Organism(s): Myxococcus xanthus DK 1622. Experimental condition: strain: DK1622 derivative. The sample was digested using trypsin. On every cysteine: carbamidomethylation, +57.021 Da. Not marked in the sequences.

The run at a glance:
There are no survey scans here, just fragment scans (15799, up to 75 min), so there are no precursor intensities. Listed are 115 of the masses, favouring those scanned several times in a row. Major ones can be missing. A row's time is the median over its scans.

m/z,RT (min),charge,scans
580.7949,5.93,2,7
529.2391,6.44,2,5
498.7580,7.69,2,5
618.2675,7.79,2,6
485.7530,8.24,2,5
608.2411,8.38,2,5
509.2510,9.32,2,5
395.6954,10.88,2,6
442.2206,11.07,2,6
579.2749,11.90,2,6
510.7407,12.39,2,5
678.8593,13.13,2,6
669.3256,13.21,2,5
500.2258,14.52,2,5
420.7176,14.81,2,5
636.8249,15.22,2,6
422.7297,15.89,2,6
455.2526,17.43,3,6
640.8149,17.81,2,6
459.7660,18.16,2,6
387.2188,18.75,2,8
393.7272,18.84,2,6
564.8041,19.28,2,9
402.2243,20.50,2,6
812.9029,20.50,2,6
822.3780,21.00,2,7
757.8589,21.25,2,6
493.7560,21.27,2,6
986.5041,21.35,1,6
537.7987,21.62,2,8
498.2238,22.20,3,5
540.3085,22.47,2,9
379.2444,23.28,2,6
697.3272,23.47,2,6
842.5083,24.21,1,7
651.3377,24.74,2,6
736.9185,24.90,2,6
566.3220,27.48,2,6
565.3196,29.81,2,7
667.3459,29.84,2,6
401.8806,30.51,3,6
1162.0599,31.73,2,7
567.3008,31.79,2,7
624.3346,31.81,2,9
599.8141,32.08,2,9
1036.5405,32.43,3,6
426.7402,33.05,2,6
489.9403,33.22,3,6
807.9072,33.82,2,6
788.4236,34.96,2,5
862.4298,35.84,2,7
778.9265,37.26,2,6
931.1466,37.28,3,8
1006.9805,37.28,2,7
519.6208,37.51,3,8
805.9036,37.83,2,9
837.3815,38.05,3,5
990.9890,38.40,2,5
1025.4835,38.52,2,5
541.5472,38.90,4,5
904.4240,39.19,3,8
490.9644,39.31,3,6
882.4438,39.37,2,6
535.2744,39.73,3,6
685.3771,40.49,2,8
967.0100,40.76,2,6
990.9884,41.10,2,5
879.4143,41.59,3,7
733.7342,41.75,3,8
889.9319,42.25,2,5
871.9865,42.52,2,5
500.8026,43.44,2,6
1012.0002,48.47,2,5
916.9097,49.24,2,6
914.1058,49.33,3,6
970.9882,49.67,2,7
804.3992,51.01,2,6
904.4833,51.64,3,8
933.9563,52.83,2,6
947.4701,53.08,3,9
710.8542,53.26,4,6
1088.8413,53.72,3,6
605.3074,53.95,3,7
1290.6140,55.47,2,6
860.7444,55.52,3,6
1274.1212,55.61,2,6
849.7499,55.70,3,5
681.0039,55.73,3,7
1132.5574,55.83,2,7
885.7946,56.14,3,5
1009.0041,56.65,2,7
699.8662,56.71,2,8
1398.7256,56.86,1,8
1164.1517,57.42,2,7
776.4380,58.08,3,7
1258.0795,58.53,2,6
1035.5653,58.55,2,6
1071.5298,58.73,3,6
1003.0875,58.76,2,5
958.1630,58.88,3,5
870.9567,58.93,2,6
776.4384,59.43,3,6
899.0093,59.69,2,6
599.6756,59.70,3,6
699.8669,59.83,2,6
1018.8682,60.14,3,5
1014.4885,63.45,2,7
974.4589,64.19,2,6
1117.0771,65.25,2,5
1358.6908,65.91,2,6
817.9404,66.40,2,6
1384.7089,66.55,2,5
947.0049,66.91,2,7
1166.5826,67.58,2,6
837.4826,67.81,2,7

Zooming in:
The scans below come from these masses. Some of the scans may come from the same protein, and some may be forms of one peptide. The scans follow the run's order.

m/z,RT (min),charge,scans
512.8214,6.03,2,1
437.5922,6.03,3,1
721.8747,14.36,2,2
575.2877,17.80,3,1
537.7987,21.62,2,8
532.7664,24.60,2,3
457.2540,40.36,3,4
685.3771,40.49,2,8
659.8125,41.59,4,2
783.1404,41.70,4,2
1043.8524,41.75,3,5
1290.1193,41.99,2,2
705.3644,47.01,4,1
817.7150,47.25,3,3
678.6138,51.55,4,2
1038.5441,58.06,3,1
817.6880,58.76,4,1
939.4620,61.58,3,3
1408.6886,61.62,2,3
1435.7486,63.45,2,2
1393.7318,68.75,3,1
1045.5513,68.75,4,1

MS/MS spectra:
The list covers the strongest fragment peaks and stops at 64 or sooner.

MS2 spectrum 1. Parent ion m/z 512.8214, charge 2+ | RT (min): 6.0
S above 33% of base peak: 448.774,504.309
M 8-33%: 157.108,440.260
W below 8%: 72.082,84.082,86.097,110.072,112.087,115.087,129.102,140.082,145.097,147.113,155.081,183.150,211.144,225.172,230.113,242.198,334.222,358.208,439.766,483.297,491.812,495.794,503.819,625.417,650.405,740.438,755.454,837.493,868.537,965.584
Assignment: RIAVARPGGK
Reliability: 90%
From: TonB-dependent transporter Oar (oar, P38370)
Peak annotations:
ion	m/z
V immonium	72.08
K-NH3 immonium	84.08
L/I immonium	86.10
R-NH3 immonium	112.09
y1-H2O	129.10
y1	147.11
a2	242.20
b6²⁺	334.22
y4	358.21
b9²⁺	439.77
parent-H2O²⁺	503.82
parent-NH3²⁺	504.31
b6-NH3	650.41
y8	755.45
y9	868.54

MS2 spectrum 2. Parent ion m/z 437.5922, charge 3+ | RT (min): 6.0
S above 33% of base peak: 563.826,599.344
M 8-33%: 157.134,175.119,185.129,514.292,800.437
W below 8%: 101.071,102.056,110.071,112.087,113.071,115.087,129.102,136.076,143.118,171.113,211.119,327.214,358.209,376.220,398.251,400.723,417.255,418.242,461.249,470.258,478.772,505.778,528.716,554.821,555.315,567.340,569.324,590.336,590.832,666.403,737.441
Assignment: IAVARPGGKGGATR
Reliability: 99%
From: TonB-dependent transporter Oar (oar, P38370)
Peak annotations:
ion	m/z
R-NH3 immonium	112.09
internal AV-CO	143.12
a2	157.13
internal AV	171.11
y1	175.12
b2	185.13
internal VAR	327.21
y12³⁺	376.22
internal AVAR	398.25
y9²⁺	400.72
b9-NH3²⁺	417.26
y5	461.25
y10-NH3²⁺	470.26
y10²⁺	478.77
y11-NH3²⁺	505.78
y11²⁺	514.29
y12-H2O²⁺	554.82
y12-NH3²⁺	555.32
y12²⁺	563.83
y13-H2O²⁺	590.34
y13-NH3²⁺	590.83
y13²⁺	599.34
y9	800.44

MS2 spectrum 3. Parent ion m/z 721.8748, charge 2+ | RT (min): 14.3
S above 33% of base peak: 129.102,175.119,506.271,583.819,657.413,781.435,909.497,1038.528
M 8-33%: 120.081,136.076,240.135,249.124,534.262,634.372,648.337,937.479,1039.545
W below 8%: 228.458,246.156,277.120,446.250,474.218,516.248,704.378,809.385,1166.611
Assignment: FEKEQFKPYAR
Reliability: 99%
From: TonB-dependent transporter Oar (oar, P38370)
Peak annotations:
ion	m/z
F immonium	120.08
Y immonium	136.08
y1	175.12
y2	246.16
a2	249.12
b2	277.12
y4	506.27
b4-H2O	516.25
b4	534.26
y9²⁺	583.82
y5	634.37
y10²⁺	648.34
y6	781.44
b6	809.39
y7	909.50
b7	937.48
y8	1038.53

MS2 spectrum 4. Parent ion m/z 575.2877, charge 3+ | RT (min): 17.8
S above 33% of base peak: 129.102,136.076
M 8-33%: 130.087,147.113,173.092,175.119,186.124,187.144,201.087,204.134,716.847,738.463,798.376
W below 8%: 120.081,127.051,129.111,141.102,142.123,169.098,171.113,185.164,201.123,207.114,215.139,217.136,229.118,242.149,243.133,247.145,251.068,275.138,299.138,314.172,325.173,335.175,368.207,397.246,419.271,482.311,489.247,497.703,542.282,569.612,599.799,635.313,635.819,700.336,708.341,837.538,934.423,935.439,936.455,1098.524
Assignment: KYYADSRTIQYMGK
Reliability: 99%
From: TonB-dependent transporter Oar (oar, P38370)
Peak annotations:
ion	m/z
y1-H2O	129.10
y1-NH3	130.09
Y immonium	136.08
y1	147.11
y2-H2O	186.12
y2	204.13
b2-NH3	275.14
y3	335.18
y9²⁺	542.28
parent-NH3³⁺	569.61
y10²⁺	599.80
y11²⁺	635.31
y11²⁺+i	635.82
y12-NH3²⁺	708.34
y12²⁺	716.85
y13²⁺	798.38

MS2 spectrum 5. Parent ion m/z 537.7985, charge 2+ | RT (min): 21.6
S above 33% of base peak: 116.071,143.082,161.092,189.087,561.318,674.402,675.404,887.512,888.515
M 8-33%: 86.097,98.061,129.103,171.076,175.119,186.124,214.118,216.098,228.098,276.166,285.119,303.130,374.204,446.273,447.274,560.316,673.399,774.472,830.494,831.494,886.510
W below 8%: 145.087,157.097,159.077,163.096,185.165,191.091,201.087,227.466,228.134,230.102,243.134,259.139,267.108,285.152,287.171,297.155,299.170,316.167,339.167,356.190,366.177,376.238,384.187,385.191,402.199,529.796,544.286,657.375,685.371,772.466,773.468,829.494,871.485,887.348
Assignment: STGGVINAVTR
Reliability: 99%
From: TonB-dependent transporter Oar (oar, P38370)
Peak annotations:
ion	m/z
L/I immonium	86.10
a2	161.09
b2-H2O	171.08
y1	175.12
b2	189.09
internal GGV	214.12
internal TGG	216.10
b3-H2O	228.10
y2-NH3	259.14
y2	276.17
b4-H2O	285.12
internal INA	299.17
b4	303.13
a5	374.20
b5-H2O	384.19
b5	402.20
y4	446.27
y5	560.32
y6	673.40
y7	772.47
y8	829.49
y9	886.51

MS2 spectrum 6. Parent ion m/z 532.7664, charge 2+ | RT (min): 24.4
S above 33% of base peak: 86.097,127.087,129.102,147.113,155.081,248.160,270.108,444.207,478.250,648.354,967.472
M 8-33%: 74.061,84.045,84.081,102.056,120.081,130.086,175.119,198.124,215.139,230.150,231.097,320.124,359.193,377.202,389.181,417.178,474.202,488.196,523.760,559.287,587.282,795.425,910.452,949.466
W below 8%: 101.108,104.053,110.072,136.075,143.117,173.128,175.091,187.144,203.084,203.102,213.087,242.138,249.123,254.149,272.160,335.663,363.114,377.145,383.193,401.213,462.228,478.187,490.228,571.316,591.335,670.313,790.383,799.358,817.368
Assignment: PGDFGLTETK
Reliability: 99%
From: TonB-dependent transporter Oar (oar, P38370)
Peak annotations:
ion	m/z
T immonium	74.06
E-H2O immonium	84.05
K-NH3 immonium	84.08
L/I immonium	86.10
K immonium	101.11
E immonium	102.06
F immonium	120.08
a2	127.09
y1-H2O	129.10
y1-NH3	130.09
y1	147.11
b2	155.08
internal LT-CO	187.14
internal TE-CO	203.10
internal TE-H2O	213.09
internal LT	215.14
y2-H2O	230.15
internal TE	231.10
y2	248.16
internal GLT-H2O	254.15
b3	270.11
internal GLT	272.16
internal GDF	320.12
y3-H2O	359.19
internal GDFG	377.15
y3	377.20
a4	389.18
b4	417.18
b5	474.20
y4	478.25
parent-H2O²⁺	523.76
a6	559.29
b6	587.28
y5	591.34
y6	648.35
b7-H2O	670.31
y7	795.43
b8-H2O	799.36
b8	817.37
y8	910.45
y9-H2O	949.47
y9	967.47

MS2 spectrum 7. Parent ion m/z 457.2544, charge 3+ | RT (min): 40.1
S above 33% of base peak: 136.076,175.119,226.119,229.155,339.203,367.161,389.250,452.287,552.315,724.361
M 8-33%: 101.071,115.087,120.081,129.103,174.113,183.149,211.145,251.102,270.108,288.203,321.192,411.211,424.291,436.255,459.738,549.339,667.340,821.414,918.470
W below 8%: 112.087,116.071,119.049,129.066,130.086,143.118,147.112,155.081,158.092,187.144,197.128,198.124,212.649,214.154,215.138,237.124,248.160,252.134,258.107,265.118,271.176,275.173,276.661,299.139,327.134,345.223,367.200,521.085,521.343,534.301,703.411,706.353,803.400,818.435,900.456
Assignment: IPQLPPGDYTLR
Reliability: 99%
From: TonB-dependent transporter Oar (oar, P38370)
Peak annotations:
ion	m/z
Q immonium	101.07
R-NH3 immonium	112.09
Y immonium	136.08
internal PG	155.08
y1-NH3	158.09
y1	175.12
a2	183.15
internal TL-CO	187.14
internal TL-H2O	197.13
internal PQ-CO	198.12
b2	211.15
internal TL	215.14
internal PQ	226.12
internal YT-CO	237.12
internal PPG	252.13
internal YT	265.12
internal PGD	270.11
y2-NH3	271.18
y4²⁺	276.66
y2	288.20
b3-H2O	321.19
b3	339.20
internal PPGD	367.16
y3	389.25
y7²⁺	411.21
a4	424.29
internal PQLP	436.26
b4	452.29
y8²⁺	459.74
a5	521.34
y4-H2O	534.30
b5	549.34
y4	552.32
y5	667.34
b7	703.41
y6-H2O	706.35
y6	724.36
y7-H2O	803.40
b8	818.44
y7	821.41
y8-H2O	900.46
y8	918.47

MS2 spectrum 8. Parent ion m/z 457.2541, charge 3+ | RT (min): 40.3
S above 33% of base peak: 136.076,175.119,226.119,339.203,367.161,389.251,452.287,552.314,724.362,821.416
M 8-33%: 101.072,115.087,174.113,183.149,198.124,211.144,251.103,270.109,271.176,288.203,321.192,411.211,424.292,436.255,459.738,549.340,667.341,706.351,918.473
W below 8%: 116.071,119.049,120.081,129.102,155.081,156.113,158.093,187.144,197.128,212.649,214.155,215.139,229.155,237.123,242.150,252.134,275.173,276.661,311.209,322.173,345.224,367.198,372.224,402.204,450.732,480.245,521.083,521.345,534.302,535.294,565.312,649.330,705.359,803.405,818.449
The same precursor as scan 7 and at about the same time. Shared peaks include that scan's y4, y4²⁺, y5, y6, y7, y7²⁺, y8 and y8²⁺.
Assignment: IPQLPPGDYTLR
Reliability: 99%
From: TonB-dependent transporter Oar (oar, P38370)
Peak annotations:
ion	m/z
Q immonium	101.07
Y immonium	136.08
internal PG	155.08
y1-NH3	158.09
y1	175.12
a2	183.15
internal TL-CO	187.14
internal TL-H2O	197.13
internal PQ-CO	198.12
b2	211.14
internal QL-CO	214.16
internal TL	215.14
internal PQ	226.12
internal QL	242.15
internal PPG	252.13
internal PGD	270.11
y2-NH3	271.18
y4²⁺	276.66
y2	288.20
a3	311.21
b3-H2O	321.19
b3-NH3	322.17
b3	339.20
internal PPGD	367.16
y3-NH3	372.22
y3	389.25
y7-H2O²⁺	402.20
y7²⁺	411.21
a4	424.29
internal PQLP	436.26
y8-H2O²⁺	450.73
b4	452.29
y8²⁺	459.74
a5	521.35
y4-H2O	534.30
b5	549.34
y4	552.31
y5-H2O	649.33
y5	667.34
y6-H2O	706.35
y6	724.36
y7-H2O	803.41
y7	821.42
y8	918.47

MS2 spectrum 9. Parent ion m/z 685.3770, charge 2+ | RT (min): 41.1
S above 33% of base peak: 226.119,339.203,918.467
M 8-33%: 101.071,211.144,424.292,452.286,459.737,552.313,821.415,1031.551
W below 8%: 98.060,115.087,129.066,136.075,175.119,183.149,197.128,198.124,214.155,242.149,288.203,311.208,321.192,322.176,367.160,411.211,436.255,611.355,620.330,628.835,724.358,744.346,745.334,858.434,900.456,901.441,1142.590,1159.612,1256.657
Same neutral mass as scan 8, in a different charge state. Shared peaks include scan 8's y1, y2, y4, y6, y7, y7²⁺, y8 and y8²⁺.
Assignment: IPQLPPGDYTLR
Reliability: 99%
From: TonB-dependent transporter Oar (oar, P38370)
Peak annotations:
ion	m/z
Q immonium	101.07
Y immonium	136.08
y1	175.12
a2	183.15
internal PQ-CO	198.12
b2	211.14
internal QL-CO	214.16
internal PQ	226.12
internal QL	242.15
y2	288.20
a3	311.21
b3-H2O	321.19
b3-NH3	322.18
b3	339.20
internal PPGD	367.16
y7²⁺	411.21
a4	424.29
internal PQLP	436.26
b4	452.29
y8²⁺	459.74
y4	552.31
y11²⁺	628.84
y6	724.36
y7	821.42
y8-H2O	900.46
y8-NH3	901.44
y8	918.47
y9	1031.55
y10-NH3	1142.59
y10	1159.61
y11	1256.66

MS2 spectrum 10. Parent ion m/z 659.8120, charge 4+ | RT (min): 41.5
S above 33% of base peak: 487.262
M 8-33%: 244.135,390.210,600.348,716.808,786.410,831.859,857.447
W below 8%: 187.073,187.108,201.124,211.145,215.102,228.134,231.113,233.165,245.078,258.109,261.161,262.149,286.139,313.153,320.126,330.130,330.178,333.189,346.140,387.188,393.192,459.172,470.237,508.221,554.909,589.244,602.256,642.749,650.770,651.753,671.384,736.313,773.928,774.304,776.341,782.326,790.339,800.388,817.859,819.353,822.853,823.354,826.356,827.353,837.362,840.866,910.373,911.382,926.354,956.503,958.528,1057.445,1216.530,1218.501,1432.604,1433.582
Assignment: VDDEGNTIKDETDFTVADAIPGSAR
Reliability: 99%
From: TonB-dependent transporter Oar (oar, P38370)
Peak annotations:
ion	m/z
internal EG	187.07
a2	187.11
internal TV	201.12
internal IP	211.15
b2	215.10
y5²⁺	244.14
internal DE	245.08
internal ADA	258.11
internal VAD	286.14
internal PGSA	313.15
b3	330.13
y3	333.19
internal TVAD	387.19
y4	390.21
b4	459.17
y5-NH3	470.24
y5	487.26
y6	600.35
y7	671.38
b13²⁺	716.81
y8	786.41
b14²⁺	790.34
b8-H2O	826.36
b15-H2O²⁺	831.86
b15²⁺	840.87
y9	857.45
b11	1216.53
b13	1432.60

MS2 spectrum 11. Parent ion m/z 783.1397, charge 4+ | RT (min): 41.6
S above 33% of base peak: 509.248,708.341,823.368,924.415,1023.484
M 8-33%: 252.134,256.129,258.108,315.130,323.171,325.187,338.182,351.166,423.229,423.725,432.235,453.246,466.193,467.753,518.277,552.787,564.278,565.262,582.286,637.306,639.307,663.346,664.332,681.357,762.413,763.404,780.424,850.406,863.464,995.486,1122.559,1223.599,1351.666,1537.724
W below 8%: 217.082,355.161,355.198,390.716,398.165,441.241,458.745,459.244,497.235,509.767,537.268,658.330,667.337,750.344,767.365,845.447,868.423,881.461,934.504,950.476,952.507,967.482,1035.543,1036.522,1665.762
Assignment: QPAADVVVTATSPNLQGEQTVVTDAQGNYR
Reliability: 99%
From: TonB-dependent transporter Oar (oar, P38370)
Peak annotations:
ion	m/z
internal TD	217.08
internal EQ	258.11
internal QGE	315.13
internal PNL	325.19
y2	338.18
b4-NH3	351.17
internal PAAD	355.16
internal PNLQ	453.25
b5-NH3	466.19
y4	509.25
b6-H2O	564.28
b6-NH3	565.26
b6	582.29
y5	637.31
internal PNLQGE	639.31
b7-H2O	663.35
b7-NH3	664.33
b7	681.36
y6	708.34
b8-H2O	762.41
b8-NH3	763.40
b8	780.42
y7	823.37
b9-H2O	863.46
b9	881.46
y8	924.42
b10-H2O	934.50
b10	952.51
y18²⁺	995.49
y9	1023.48
b11-H2O	1035.54
b11-NH3	1036.52
y10	1122.56
y11	1223.60
y14	1537.72
y15	1665.76

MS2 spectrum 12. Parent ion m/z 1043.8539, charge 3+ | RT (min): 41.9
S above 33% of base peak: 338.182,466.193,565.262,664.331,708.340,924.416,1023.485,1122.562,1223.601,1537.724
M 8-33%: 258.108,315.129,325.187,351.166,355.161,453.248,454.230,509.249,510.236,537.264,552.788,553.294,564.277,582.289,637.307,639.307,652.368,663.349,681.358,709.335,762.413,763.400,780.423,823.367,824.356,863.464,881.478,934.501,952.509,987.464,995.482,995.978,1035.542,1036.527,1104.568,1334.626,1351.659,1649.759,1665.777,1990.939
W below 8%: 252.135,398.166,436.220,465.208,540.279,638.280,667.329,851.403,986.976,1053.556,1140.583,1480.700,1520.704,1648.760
Same neutral mass as scan 11, at another charge and at about the same time. Recurring here: scan 11's y7, y8, y9, y10, y11, y14, y15 and y18²⁺.
Assignment: QPAADVVVTATSPNLQGEQTVVTDAQGNYR
Reliability: 99%
From: TonB-dependent transporter Oar (oar, P38370)
Peak annotations:
ion	m/z
internal EQ	258.11
internal QGE	315.13
internal PNL	325.19
y2	338.18
b4-NH3	351.17
internal PAAD	355.16
internal PNLQ	453.25
internal PAADV	454.23
b5-H2O	465.21
b5-NH3	466.19
y4	509.25
internal PAADVV	553.29
b6-H2O	564.28
b6-NH3	565.26
b6	582.29
y5	637.31
internal PNLQGE	639.31
b7-H2O	663.35
b7-NH3	664.33
y12-H2O²⁺	667.33
b7	681.36
y6	708.34
b8-H2O	762.41
b8-NH3	763.40
b8	780.42
y7	823.37
b9-H2O	863.46
b9	881.48
y8	924.42
b10-H2O	934.50
b10	952.51
y18-NH3²⁺	986.98
y18²⁺	995.48
y9	1023.49
b11-H2O	1035.54
b11-NH3	1036.53
b11	1053.56
y10	1122.56
b12	1140.58
y11	1223.60
y12-NH3	1334.63
y13	1480.70
y14-NH3	1520.70
y14	1537.72
y15-NH3	1648.76
y15-NH3+i	1649.76
y15	1665.78

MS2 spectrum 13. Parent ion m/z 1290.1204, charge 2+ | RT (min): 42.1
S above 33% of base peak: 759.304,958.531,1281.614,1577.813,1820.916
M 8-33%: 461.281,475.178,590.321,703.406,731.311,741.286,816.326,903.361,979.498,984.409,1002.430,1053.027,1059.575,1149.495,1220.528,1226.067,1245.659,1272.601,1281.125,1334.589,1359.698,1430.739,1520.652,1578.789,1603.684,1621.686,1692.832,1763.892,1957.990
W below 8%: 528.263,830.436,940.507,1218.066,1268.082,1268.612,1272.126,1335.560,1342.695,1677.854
Assignment: SGSNEFHGSVFANWTPGTLEGTRK
Reliability: 99%
From: TonB-dependent transporter Oar (oar, P38370)
Peak annotations:
ion	m/z
y4	461.28
b5	475.18
y5	590.32
y6	703.41
a7	731.31
b7-H2O	741.29
b7	759.30
b8	816.33
y15-NH3²⁺	830.44
b9	903.36
y9-H2O	940.51
y9	958.53
y18²⁺	979.50
b10-H2O	984.41
b10	1002.43
y19²⁺	1053.03
y10	1059.58
b11	1149.50
b12	1220.53
y11	1245.66
parent-H2O²⁺	1281.13
parent-NH3²⁺	1281.61
b13	1334.59
y12	1359.70
y13	1430.74
b14	1520.65
y14	1577.81
b15-H2O	1603.68
b15	1621.69
y16	1763.89
y17	1820.92
y18	1957.99

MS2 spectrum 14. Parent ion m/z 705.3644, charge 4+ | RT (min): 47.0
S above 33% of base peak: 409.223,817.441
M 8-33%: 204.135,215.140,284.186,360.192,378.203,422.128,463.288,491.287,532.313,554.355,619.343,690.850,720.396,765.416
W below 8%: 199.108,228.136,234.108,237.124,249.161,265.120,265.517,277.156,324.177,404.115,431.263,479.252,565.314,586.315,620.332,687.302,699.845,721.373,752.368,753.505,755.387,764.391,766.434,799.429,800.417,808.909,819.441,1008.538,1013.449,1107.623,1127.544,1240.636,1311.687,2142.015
Assignment: LTYLINQDHNVSFALNGTPTSTGGLGK
Reliability: 90%
From: TonB-dependent transporter Oar (oar, P38370)
Peak annotations:
ion	m/z
internal TP	199.11
y2	204.14
b2	215.14
internal IN	228.14
internal TY-CO	237.12
internal YL-CO	249.16
internal TY	265.12
internal YL	277.16
b3-H2O	360.19
b3	378.20
y9²⁺	409.22
y5	431.26
y11-H2O²⁺	479.25
b4	491.29
y6	532.31
y7	619.34
b12-H2O²⁺	690.85
y8	720.40
b13-H2O²⁺	764.39
y9-H2O	799.43
y9-NH3	800.42
b14²⁺	808.91
y9	817.44
b11	1311.69

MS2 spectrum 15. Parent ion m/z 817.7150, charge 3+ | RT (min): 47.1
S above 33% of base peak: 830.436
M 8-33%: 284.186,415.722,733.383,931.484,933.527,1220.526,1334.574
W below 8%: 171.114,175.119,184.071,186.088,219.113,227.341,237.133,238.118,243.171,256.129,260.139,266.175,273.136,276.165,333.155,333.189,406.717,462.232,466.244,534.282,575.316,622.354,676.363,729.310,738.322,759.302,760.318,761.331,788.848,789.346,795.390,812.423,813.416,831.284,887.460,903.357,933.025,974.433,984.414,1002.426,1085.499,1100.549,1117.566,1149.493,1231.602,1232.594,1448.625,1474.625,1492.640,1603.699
Relative to scan 13, this peptide measures about 128.10 Da lighter. Shared peaks include that scan's b7, b9, b10, b11, b12 and b13. Shifted by that mass: scan 13's y6 to 575.32 (y5 here), y9 to 830.44 (y8 here), y10 to 931.48 (y9 here), y11 to 1117.57 (y10 here), y12 to 1231.60 (y11 here).
Assignment: SGSNEFHGSVFANWTPGTLEGTR
Reliability: 99%
From: TonB-dependent transporter Oar (oar, P38370)
Peak annotations:
ion	m/z
y1	175.12
internal AN	186.09
internal FA	219.11
internal TPG-H2O	238.12
internal TPG	256.13
y2	276.17
internal FAN	333.16
y3	333.19
y8-H2O²⁺	406.72
y8²⁺	415.72
y4	462.23
y9²⁺	466.24
y5	575.32
y6	676.36
y7	733.38
b7	759.30
y8-H2O	812.42
y8-NH3	813.42
y8	830.44
b9	903.36
y9	931.48
a10	974.43
b10-H2O	984.41
b10	1002.43
y10-NH3	1100.55
y10	1117.57
b11	1149.49
b12	1220.53
y11	1231.60
y11+i	1232.59
b13	1334.57
b15-H2O	1603.70

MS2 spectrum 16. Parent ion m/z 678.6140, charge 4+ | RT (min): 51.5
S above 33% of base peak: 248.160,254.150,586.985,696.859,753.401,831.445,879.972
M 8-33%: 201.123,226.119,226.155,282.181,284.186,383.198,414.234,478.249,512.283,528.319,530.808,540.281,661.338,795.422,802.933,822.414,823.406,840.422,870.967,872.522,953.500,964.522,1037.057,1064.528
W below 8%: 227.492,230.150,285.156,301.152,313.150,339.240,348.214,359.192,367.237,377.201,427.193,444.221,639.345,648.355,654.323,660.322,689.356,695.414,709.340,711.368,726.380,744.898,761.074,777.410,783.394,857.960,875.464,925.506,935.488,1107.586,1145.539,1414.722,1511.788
Compared with scan 6, the neutral mass is about 1646.91 Da heavier. The peaks in common include that scan's y2, y3, y4, y6 and y7.
Assignment: LSVNPQSGGLPGVLATRPGDFGLTETK
Reliability: 99%
From: TonB-dependent transporter Oar (oar, P38370)
Peak annotations:
ion	m/z
b2	201.12
internal PQ	226.12
y2-H2O	230.15
y2	248.16
internal PGV	254.15
b3-H2O	282.18
internal SVN	301.15
internal PQS	313.15
y3-H2O	359.19
y3	377.20
b4	414.23
internal NPQS	427.19
y4	478.25
y17³⁺	586.99
b6	639.35
y6	648.36
y12²⁺	661.34
y13²⁺	696.86
b7	726.38
y14²⁺	753.40
y7-H2O	777.41
b8	783.39
y7	795.42
y15²⁺	802.93
b9-H2O	822.41
y16²⁺	831.45
b9	840.42
y17-H2O²⁺	870.97
y17²⁺	879.97
a10	925.51
b10-H2O	935.49
b10	953.50
y21²⁺	1037.06
y10	1064.53
b12	1107.59

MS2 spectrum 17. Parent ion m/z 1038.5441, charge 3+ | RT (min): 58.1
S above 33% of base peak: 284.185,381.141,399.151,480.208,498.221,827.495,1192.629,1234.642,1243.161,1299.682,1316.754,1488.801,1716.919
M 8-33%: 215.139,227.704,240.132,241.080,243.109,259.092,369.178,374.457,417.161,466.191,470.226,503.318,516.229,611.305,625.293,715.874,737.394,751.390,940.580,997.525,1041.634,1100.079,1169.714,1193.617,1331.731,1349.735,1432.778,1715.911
Assignment: EEGTVITGQNQLQNLGDFGATLGGPILKDK
Reliability: 90%
From: TonB-dependent transporter Oar (oar, P38370)
Peak annotations:
ion	m/z
internal IT	215.14
b2-H2O	241.08
internal QN	243.11
b2	259.09
b4-H2O	399.15
b4	417.16
b5-H2O	498.22
y4	503.32
b5	516.23
b6-H2O	611.31
y8	827.50
y9	940.58
y10	1041.63
y21²⁺	1100.08
y23²⁺	1192.63
y24-NH3²⁺	1234.64
y24²⁺	1243.16
y13	1316.75
y15	1488.80

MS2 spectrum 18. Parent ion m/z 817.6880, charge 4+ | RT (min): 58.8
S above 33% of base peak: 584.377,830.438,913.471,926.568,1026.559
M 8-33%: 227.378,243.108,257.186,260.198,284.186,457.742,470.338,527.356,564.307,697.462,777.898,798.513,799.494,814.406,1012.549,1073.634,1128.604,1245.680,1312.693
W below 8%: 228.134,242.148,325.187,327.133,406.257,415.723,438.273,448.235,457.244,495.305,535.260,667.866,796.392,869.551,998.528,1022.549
Assignment: QIREEGTVITGQNQLQNLGDFGATLGGPILK
Reliability: 98%
From: TonB-dependent transporter Oar (oar, P38370)
Peak annotations:
ion	m/z
internal NL	228.13
b2	242.15
internal QN	243.11
y2	260.20
internal LGGP	325.19
b8-H2O²⁺	448.24
b8²⁺	457.24
b8²⁺+i	457.74
y4	470.34
y5	527.36
b10²⁺	564.31
y6	584.38
y7	697.46
b14²⁺	777.90
b7-H2O	796.39
y8	798.51
b7	814.41
y9	869.55
b8	913.47
y10	926.57
b9	1026.56
y11	1073.63
y13	1245.68
b12	1312.69

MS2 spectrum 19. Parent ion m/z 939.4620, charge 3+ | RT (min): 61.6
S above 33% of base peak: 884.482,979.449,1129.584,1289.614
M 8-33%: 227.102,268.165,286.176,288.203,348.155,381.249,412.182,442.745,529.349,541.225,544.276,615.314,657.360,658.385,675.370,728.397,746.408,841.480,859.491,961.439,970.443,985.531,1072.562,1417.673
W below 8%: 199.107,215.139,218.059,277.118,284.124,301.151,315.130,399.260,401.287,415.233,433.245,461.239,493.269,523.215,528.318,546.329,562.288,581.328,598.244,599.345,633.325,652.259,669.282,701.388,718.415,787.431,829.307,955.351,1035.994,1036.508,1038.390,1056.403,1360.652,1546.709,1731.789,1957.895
Assignment: ALTLFEALPEGQEGACGSTPEEQLLR
Reliability: 99%
From: a variant or close relative of TonB-dependent transporter Oar (oar, P38370)
Peak annotations:
ion	m/z
internal TP	199.11
internal LT	215.14
internal CG	218.06
internal PE	227.10
b3-H2O	268.17
internal FE	277.12
internal PEG	284.12
b3	286.18
y2	288.20
internal EGQ	315.13
internal FEA	348.16
b4-H2O	381.25
b4	399.26
y3	401.29
internal PEGQ	412.18
y7²⁺	442.75
internal LFEA	461.24
y8²⁺	493.27
b5-H2O	528.32
y4	529.35
internal PEGQE	541.23
b5	546.33
internal PEGQEG	598.24
b6-H2O	657.36
y5	658.39
b6	675.37
a7	718.42
b7-H2O	728.40
b7	746.41
y6	787.43
b8-H2O	841.48
b8	859.49
y7	884.48
y18-H2O²⁺	970.44
y18²⁺	979.45
y8	985.53
y19²⁺	1035.99
y9	1072.56
y10	1129.58
y11	1289.61
y12	1360.65
y13	1417.67
y14	1546.71
y16	1731.79
y18	1957.90

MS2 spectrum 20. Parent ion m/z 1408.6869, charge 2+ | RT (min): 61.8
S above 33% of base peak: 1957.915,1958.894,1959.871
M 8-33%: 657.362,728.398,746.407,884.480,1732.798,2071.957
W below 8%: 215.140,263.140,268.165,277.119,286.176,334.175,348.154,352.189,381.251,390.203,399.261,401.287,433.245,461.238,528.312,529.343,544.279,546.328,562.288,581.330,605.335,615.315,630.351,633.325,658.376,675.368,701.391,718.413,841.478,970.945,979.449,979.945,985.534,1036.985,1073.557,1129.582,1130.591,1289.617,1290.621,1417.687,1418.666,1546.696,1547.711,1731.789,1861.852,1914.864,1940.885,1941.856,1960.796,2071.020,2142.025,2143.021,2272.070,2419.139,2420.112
The same neutral mass as scan 19, in a different charge state and at about the same time. Shared peaks include that scan's y8, y10, y11, y13, y14, y16, y18 and y18²⁺.
Assignment: ALTLFEALPEGQEGACGSTPEEQLLR
Reliability: 99%
From: a variant or close relative of TonB-dependent transporter Oar (oar, P38370)
Peak annotations:
ion	m/z
b3-H2O	268.17
b3	286.18
internal FEA	348.15
b4-H2O	381.25
internal LFE	390.20
b4	399.26
y3	401.29
internal LFEA	461.24
b5-H2O	528.31
y4	529.34
b5	546.33
b6-H2O	657.36
y5	658.38
b6	675.37
a7	718.41
b7-H2O	728.40
b7	746.41
b8-H2O	841.48
y7	884.48
y18-NH3²⁺	970.95
y18²⁺	979.45
y18²⁺+i	979.95
y8	985.53
y10	1129.58
y10+i	1130.59
y11	1289.62
y13	1417.69
y14	1546.70
y14+i	1547.71
y16	1731.79
b19-H2O	1914.86
y18-NH3	1940.89
y18	1957.92
y20	2142.03

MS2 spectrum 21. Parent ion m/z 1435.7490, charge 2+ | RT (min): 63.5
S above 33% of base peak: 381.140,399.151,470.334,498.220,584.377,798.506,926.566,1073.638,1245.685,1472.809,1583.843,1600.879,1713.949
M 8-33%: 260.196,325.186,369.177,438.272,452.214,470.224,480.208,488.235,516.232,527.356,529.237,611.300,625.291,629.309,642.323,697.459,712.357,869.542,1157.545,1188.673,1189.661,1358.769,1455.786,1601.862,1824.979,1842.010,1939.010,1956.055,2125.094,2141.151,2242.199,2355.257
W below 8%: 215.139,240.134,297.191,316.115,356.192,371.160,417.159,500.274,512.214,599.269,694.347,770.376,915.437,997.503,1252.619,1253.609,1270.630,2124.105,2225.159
Compared with scan 17, the neutral mass is about 243.13 Da lighter. Shared peaks include that scan's b4 and b5. Shifted by that mass: scan 17's y4 to 260.20 (y2 here), y8 to 584.38 (y6 here), y9 to 697.46 (y7 here), y10 to 798.51 (y8 here), y13 to 1073.64 (y11 here).
Assignment: EEGTVITGQNQLQNLGDFGATLGGPILK
Reliability: 99%
From: TonB-dependent transporter Oar (oar, P38370)
Peak annotations:
ion	m/z
internal IT	215.14
y2	260.20
b3	316.12
internal LGGP	325.19
internal NQL	356.19
b4-H2O	399.15
b4	417.16
y4	470.33
a5	488.24
b5-H2O	498.22
b5	516.23
y5	527.36
y6	584.38
b6-H2O	611.30
b6	629.31
y7	697.46
b7-H2O	712.36
y8	798.51
y9	869.54
b9	915.44
y10	926.57
y11	1073.64
b11	1157.55
y12	1188.67
y13	1245.69
b12-H2O	1252.62
b12-NH3	1253.61
b12	1270.63
y14	1358.77
y15-NH3	1455.79
y15	1472.81
y16-NH3	1583.84
y16	1600.88
y17	1713.95
y18-NH3	1824.98
y18	1842.01
y19-NH3	1939.01
y19	1956.06
y21-NH3	2124.11
y21-NH3+i	2125.09
y21	2141.15
y22-NH3	2225.16
y22	2242.20
y23	2355.26

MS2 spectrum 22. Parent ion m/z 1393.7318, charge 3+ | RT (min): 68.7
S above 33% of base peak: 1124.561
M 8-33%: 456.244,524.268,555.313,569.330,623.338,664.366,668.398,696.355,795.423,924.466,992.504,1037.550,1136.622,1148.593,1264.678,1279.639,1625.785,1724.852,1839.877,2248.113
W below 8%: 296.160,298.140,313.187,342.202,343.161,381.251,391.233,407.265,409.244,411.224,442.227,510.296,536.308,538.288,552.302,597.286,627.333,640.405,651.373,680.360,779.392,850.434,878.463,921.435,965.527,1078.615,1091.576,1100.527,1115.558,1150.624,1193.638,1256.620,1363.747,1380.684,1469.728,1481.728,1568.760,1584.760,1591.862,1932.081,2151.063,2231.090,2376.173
Assignment: VNVELLPEALGEVVEIVGAPPTIDVGSTTMGVNVDQEFIK
Reliability: 99%
From: TonB-dependent transporter Oar (oar, P38370)
Peak annotations:
ion	m/z
b3-NH3	296.16
internal PEA	298.14
b3	313.19
internal VEL	342.20
internal NVE	343.16
y3	407.27
internal PPTI	409.24
internal LPEA	411.22
b4	442.23
internal NVEL	456.24
internal PPTID	524.27
y4	536.31
b5-NH3	538.29
b5	555.31
internal PEALGE	597.29
internal PPTIDV	623.34
a6	640.41
b6-NH3	651.37
y5	664.37
b6	668.40
y6	779.39
y7	878.46
b9	965.53
y8	992.50
b10	1078.62
y9	1091.58
y21-H2O²⁺	1115.56
y21²⁺	1124.56
y10	1148.59
b12	1264.68
y11	1279.64
b13	1363.75
y12	1380.68
y13	1481.73
y14	1568.76
b15	1591.86
y15	1625.79
y16	1724.85
y17	1839.88
b19	1932.08
y20	2151.06
y21-NH3	2231.09
y21	2248.11
y23	2376.17

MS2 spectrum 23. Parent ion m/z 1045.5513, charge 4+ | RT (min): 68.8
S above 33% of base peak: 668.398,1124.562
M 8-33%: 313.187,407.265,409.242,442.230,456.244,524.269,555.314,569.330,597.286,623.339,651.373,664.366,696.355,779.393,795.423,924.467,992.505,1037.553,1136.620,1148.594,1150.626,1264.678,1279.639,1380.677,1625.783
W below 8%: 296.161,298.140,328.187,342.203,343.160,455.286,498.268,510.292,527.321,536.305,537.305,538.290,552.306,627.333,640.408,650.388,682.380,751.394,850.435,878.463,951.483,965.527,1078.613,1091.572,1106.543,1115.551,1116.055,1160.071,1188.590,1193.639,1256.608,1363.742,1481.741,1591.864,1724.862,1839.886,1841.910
Same neutral mass as scan 22, at another charge and at about the same time. The peaks in common include that scan's y10, y11, y12, y13, y15, y16, y17 and y21²⁺.
Assignment: VNVELLPEALGEVVEIVGAPPTIDVGSTTMGVNVDQEFIK
Reliability: 99%
From: TonB-dependent transporter Oar (oar, P38370)
Peak annotations:
ion	m/z
b3-NH3	296.16
internal PEA	298.14
b3	313.19
internal EVV	328.19
internal VEL	342.20
internal NVE	343.16
y3	407.27
internal PPTI	409.24
b4	442.23
internal VELL	455.29
internal NVEL	456.24
internal PPTID	524.27
a5	527.32
y4	536.31
b5-H2O	537.31
b5-NH3	538.29
b5	555.31
internal PEALGE	597.29
internal PPTIDV	623.34
b6-H2O	650.39
b6-NH3	651.37
y5	664.37
b6	668.40
y6	779.39
y7	878.46
b9	965.53
y8	992.51
b10	1078.61
y9	1091.57
y21-H2O²⁺	1115.55
y21-NH3²⁺	1116.06
y21²⁺	1124.56
y10	1148.59
y22²⁺	1160.07
y23²⁺	1188.59
b12	1264.68
y11	1279.64
b13	1363.74
y12	1380.68
y13	1481.74
b15	1591.86
y15	1625.78
y16	1724.86
y17	1839.89

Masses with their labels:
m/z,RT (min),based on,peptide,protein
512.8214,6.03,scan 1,RIAVARPGGK,oar
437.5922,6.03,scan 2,IAVARPGGKGGATR,oar
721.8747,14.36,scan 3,FEKEQFKPYAR,oar
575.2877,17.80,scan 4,KYYADSRTIQYMGK,oar
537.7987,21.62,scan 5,STGGVINAVTR,oar
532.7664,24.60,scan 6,PGDFGLTETK,oar
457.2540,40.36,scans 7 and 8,IPQLPPGDYTLR,oar
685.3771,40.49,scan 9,IPQLPPGDYTLR,oar
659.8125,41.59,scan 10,VDDEGNTIKDETDFTVADAIPGSAR,oar
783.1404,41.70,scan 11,QPAADVVVTATSPNLQGEQTVVTDAQGNYR,oar
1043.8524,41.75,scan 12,QPAADVVVTATSPNLQGEQTVVTDAQGNYR,oar
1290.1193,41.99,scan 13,SGSNEFHGSVFANWTPGTLEGTRK,oar
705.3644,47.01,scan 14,LTYLINQDHNVSFALNGTPTSTGGLGK,oar
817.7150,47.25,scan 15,SGSNEFHGSVFANWTPGTLEGTR,oar
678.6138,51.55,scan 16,LSVNPQSGGLPGVLATRPGDFGLTETK,oar
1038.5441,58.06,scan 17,EEGTVITGQNQLQNLGDFGATLGGPILKDK,oar
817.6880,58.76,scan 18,QIREEGTVITGQNQLQNLGDFGATLGGPILK,oar
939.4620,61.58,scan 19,ALTLFEALPEGQEGACGSTPEEQLLR,a variant or close relative of oar
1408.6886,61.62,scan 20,ALTLFEALPEGQEGACGSTPEEQLLR,a variant or close relative of oar
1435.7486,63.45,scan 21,EEGTVITGQNQLQNLGDFGATLGGPILK,oar
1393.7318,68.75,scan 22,VNVELLPEALGEVVEIVGAPPTIDVGSTTMGVNVDQEFIK,oar
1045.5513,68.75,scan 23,VNVELLPEALGEVVEIVGAPPTIDVGSTTMGVNVDQEFIK,oar

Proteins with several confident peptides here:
- Scans 1, 2, 3, 4, 5, 6, 7, 8, 9, 10, 11, 12, 13, 14, 15, 16, 17, 18, 19, 20, 21, 22 and 23: 18 peptides of TonB-dependent transporter Oar (oar, P38370) or of its close relatives.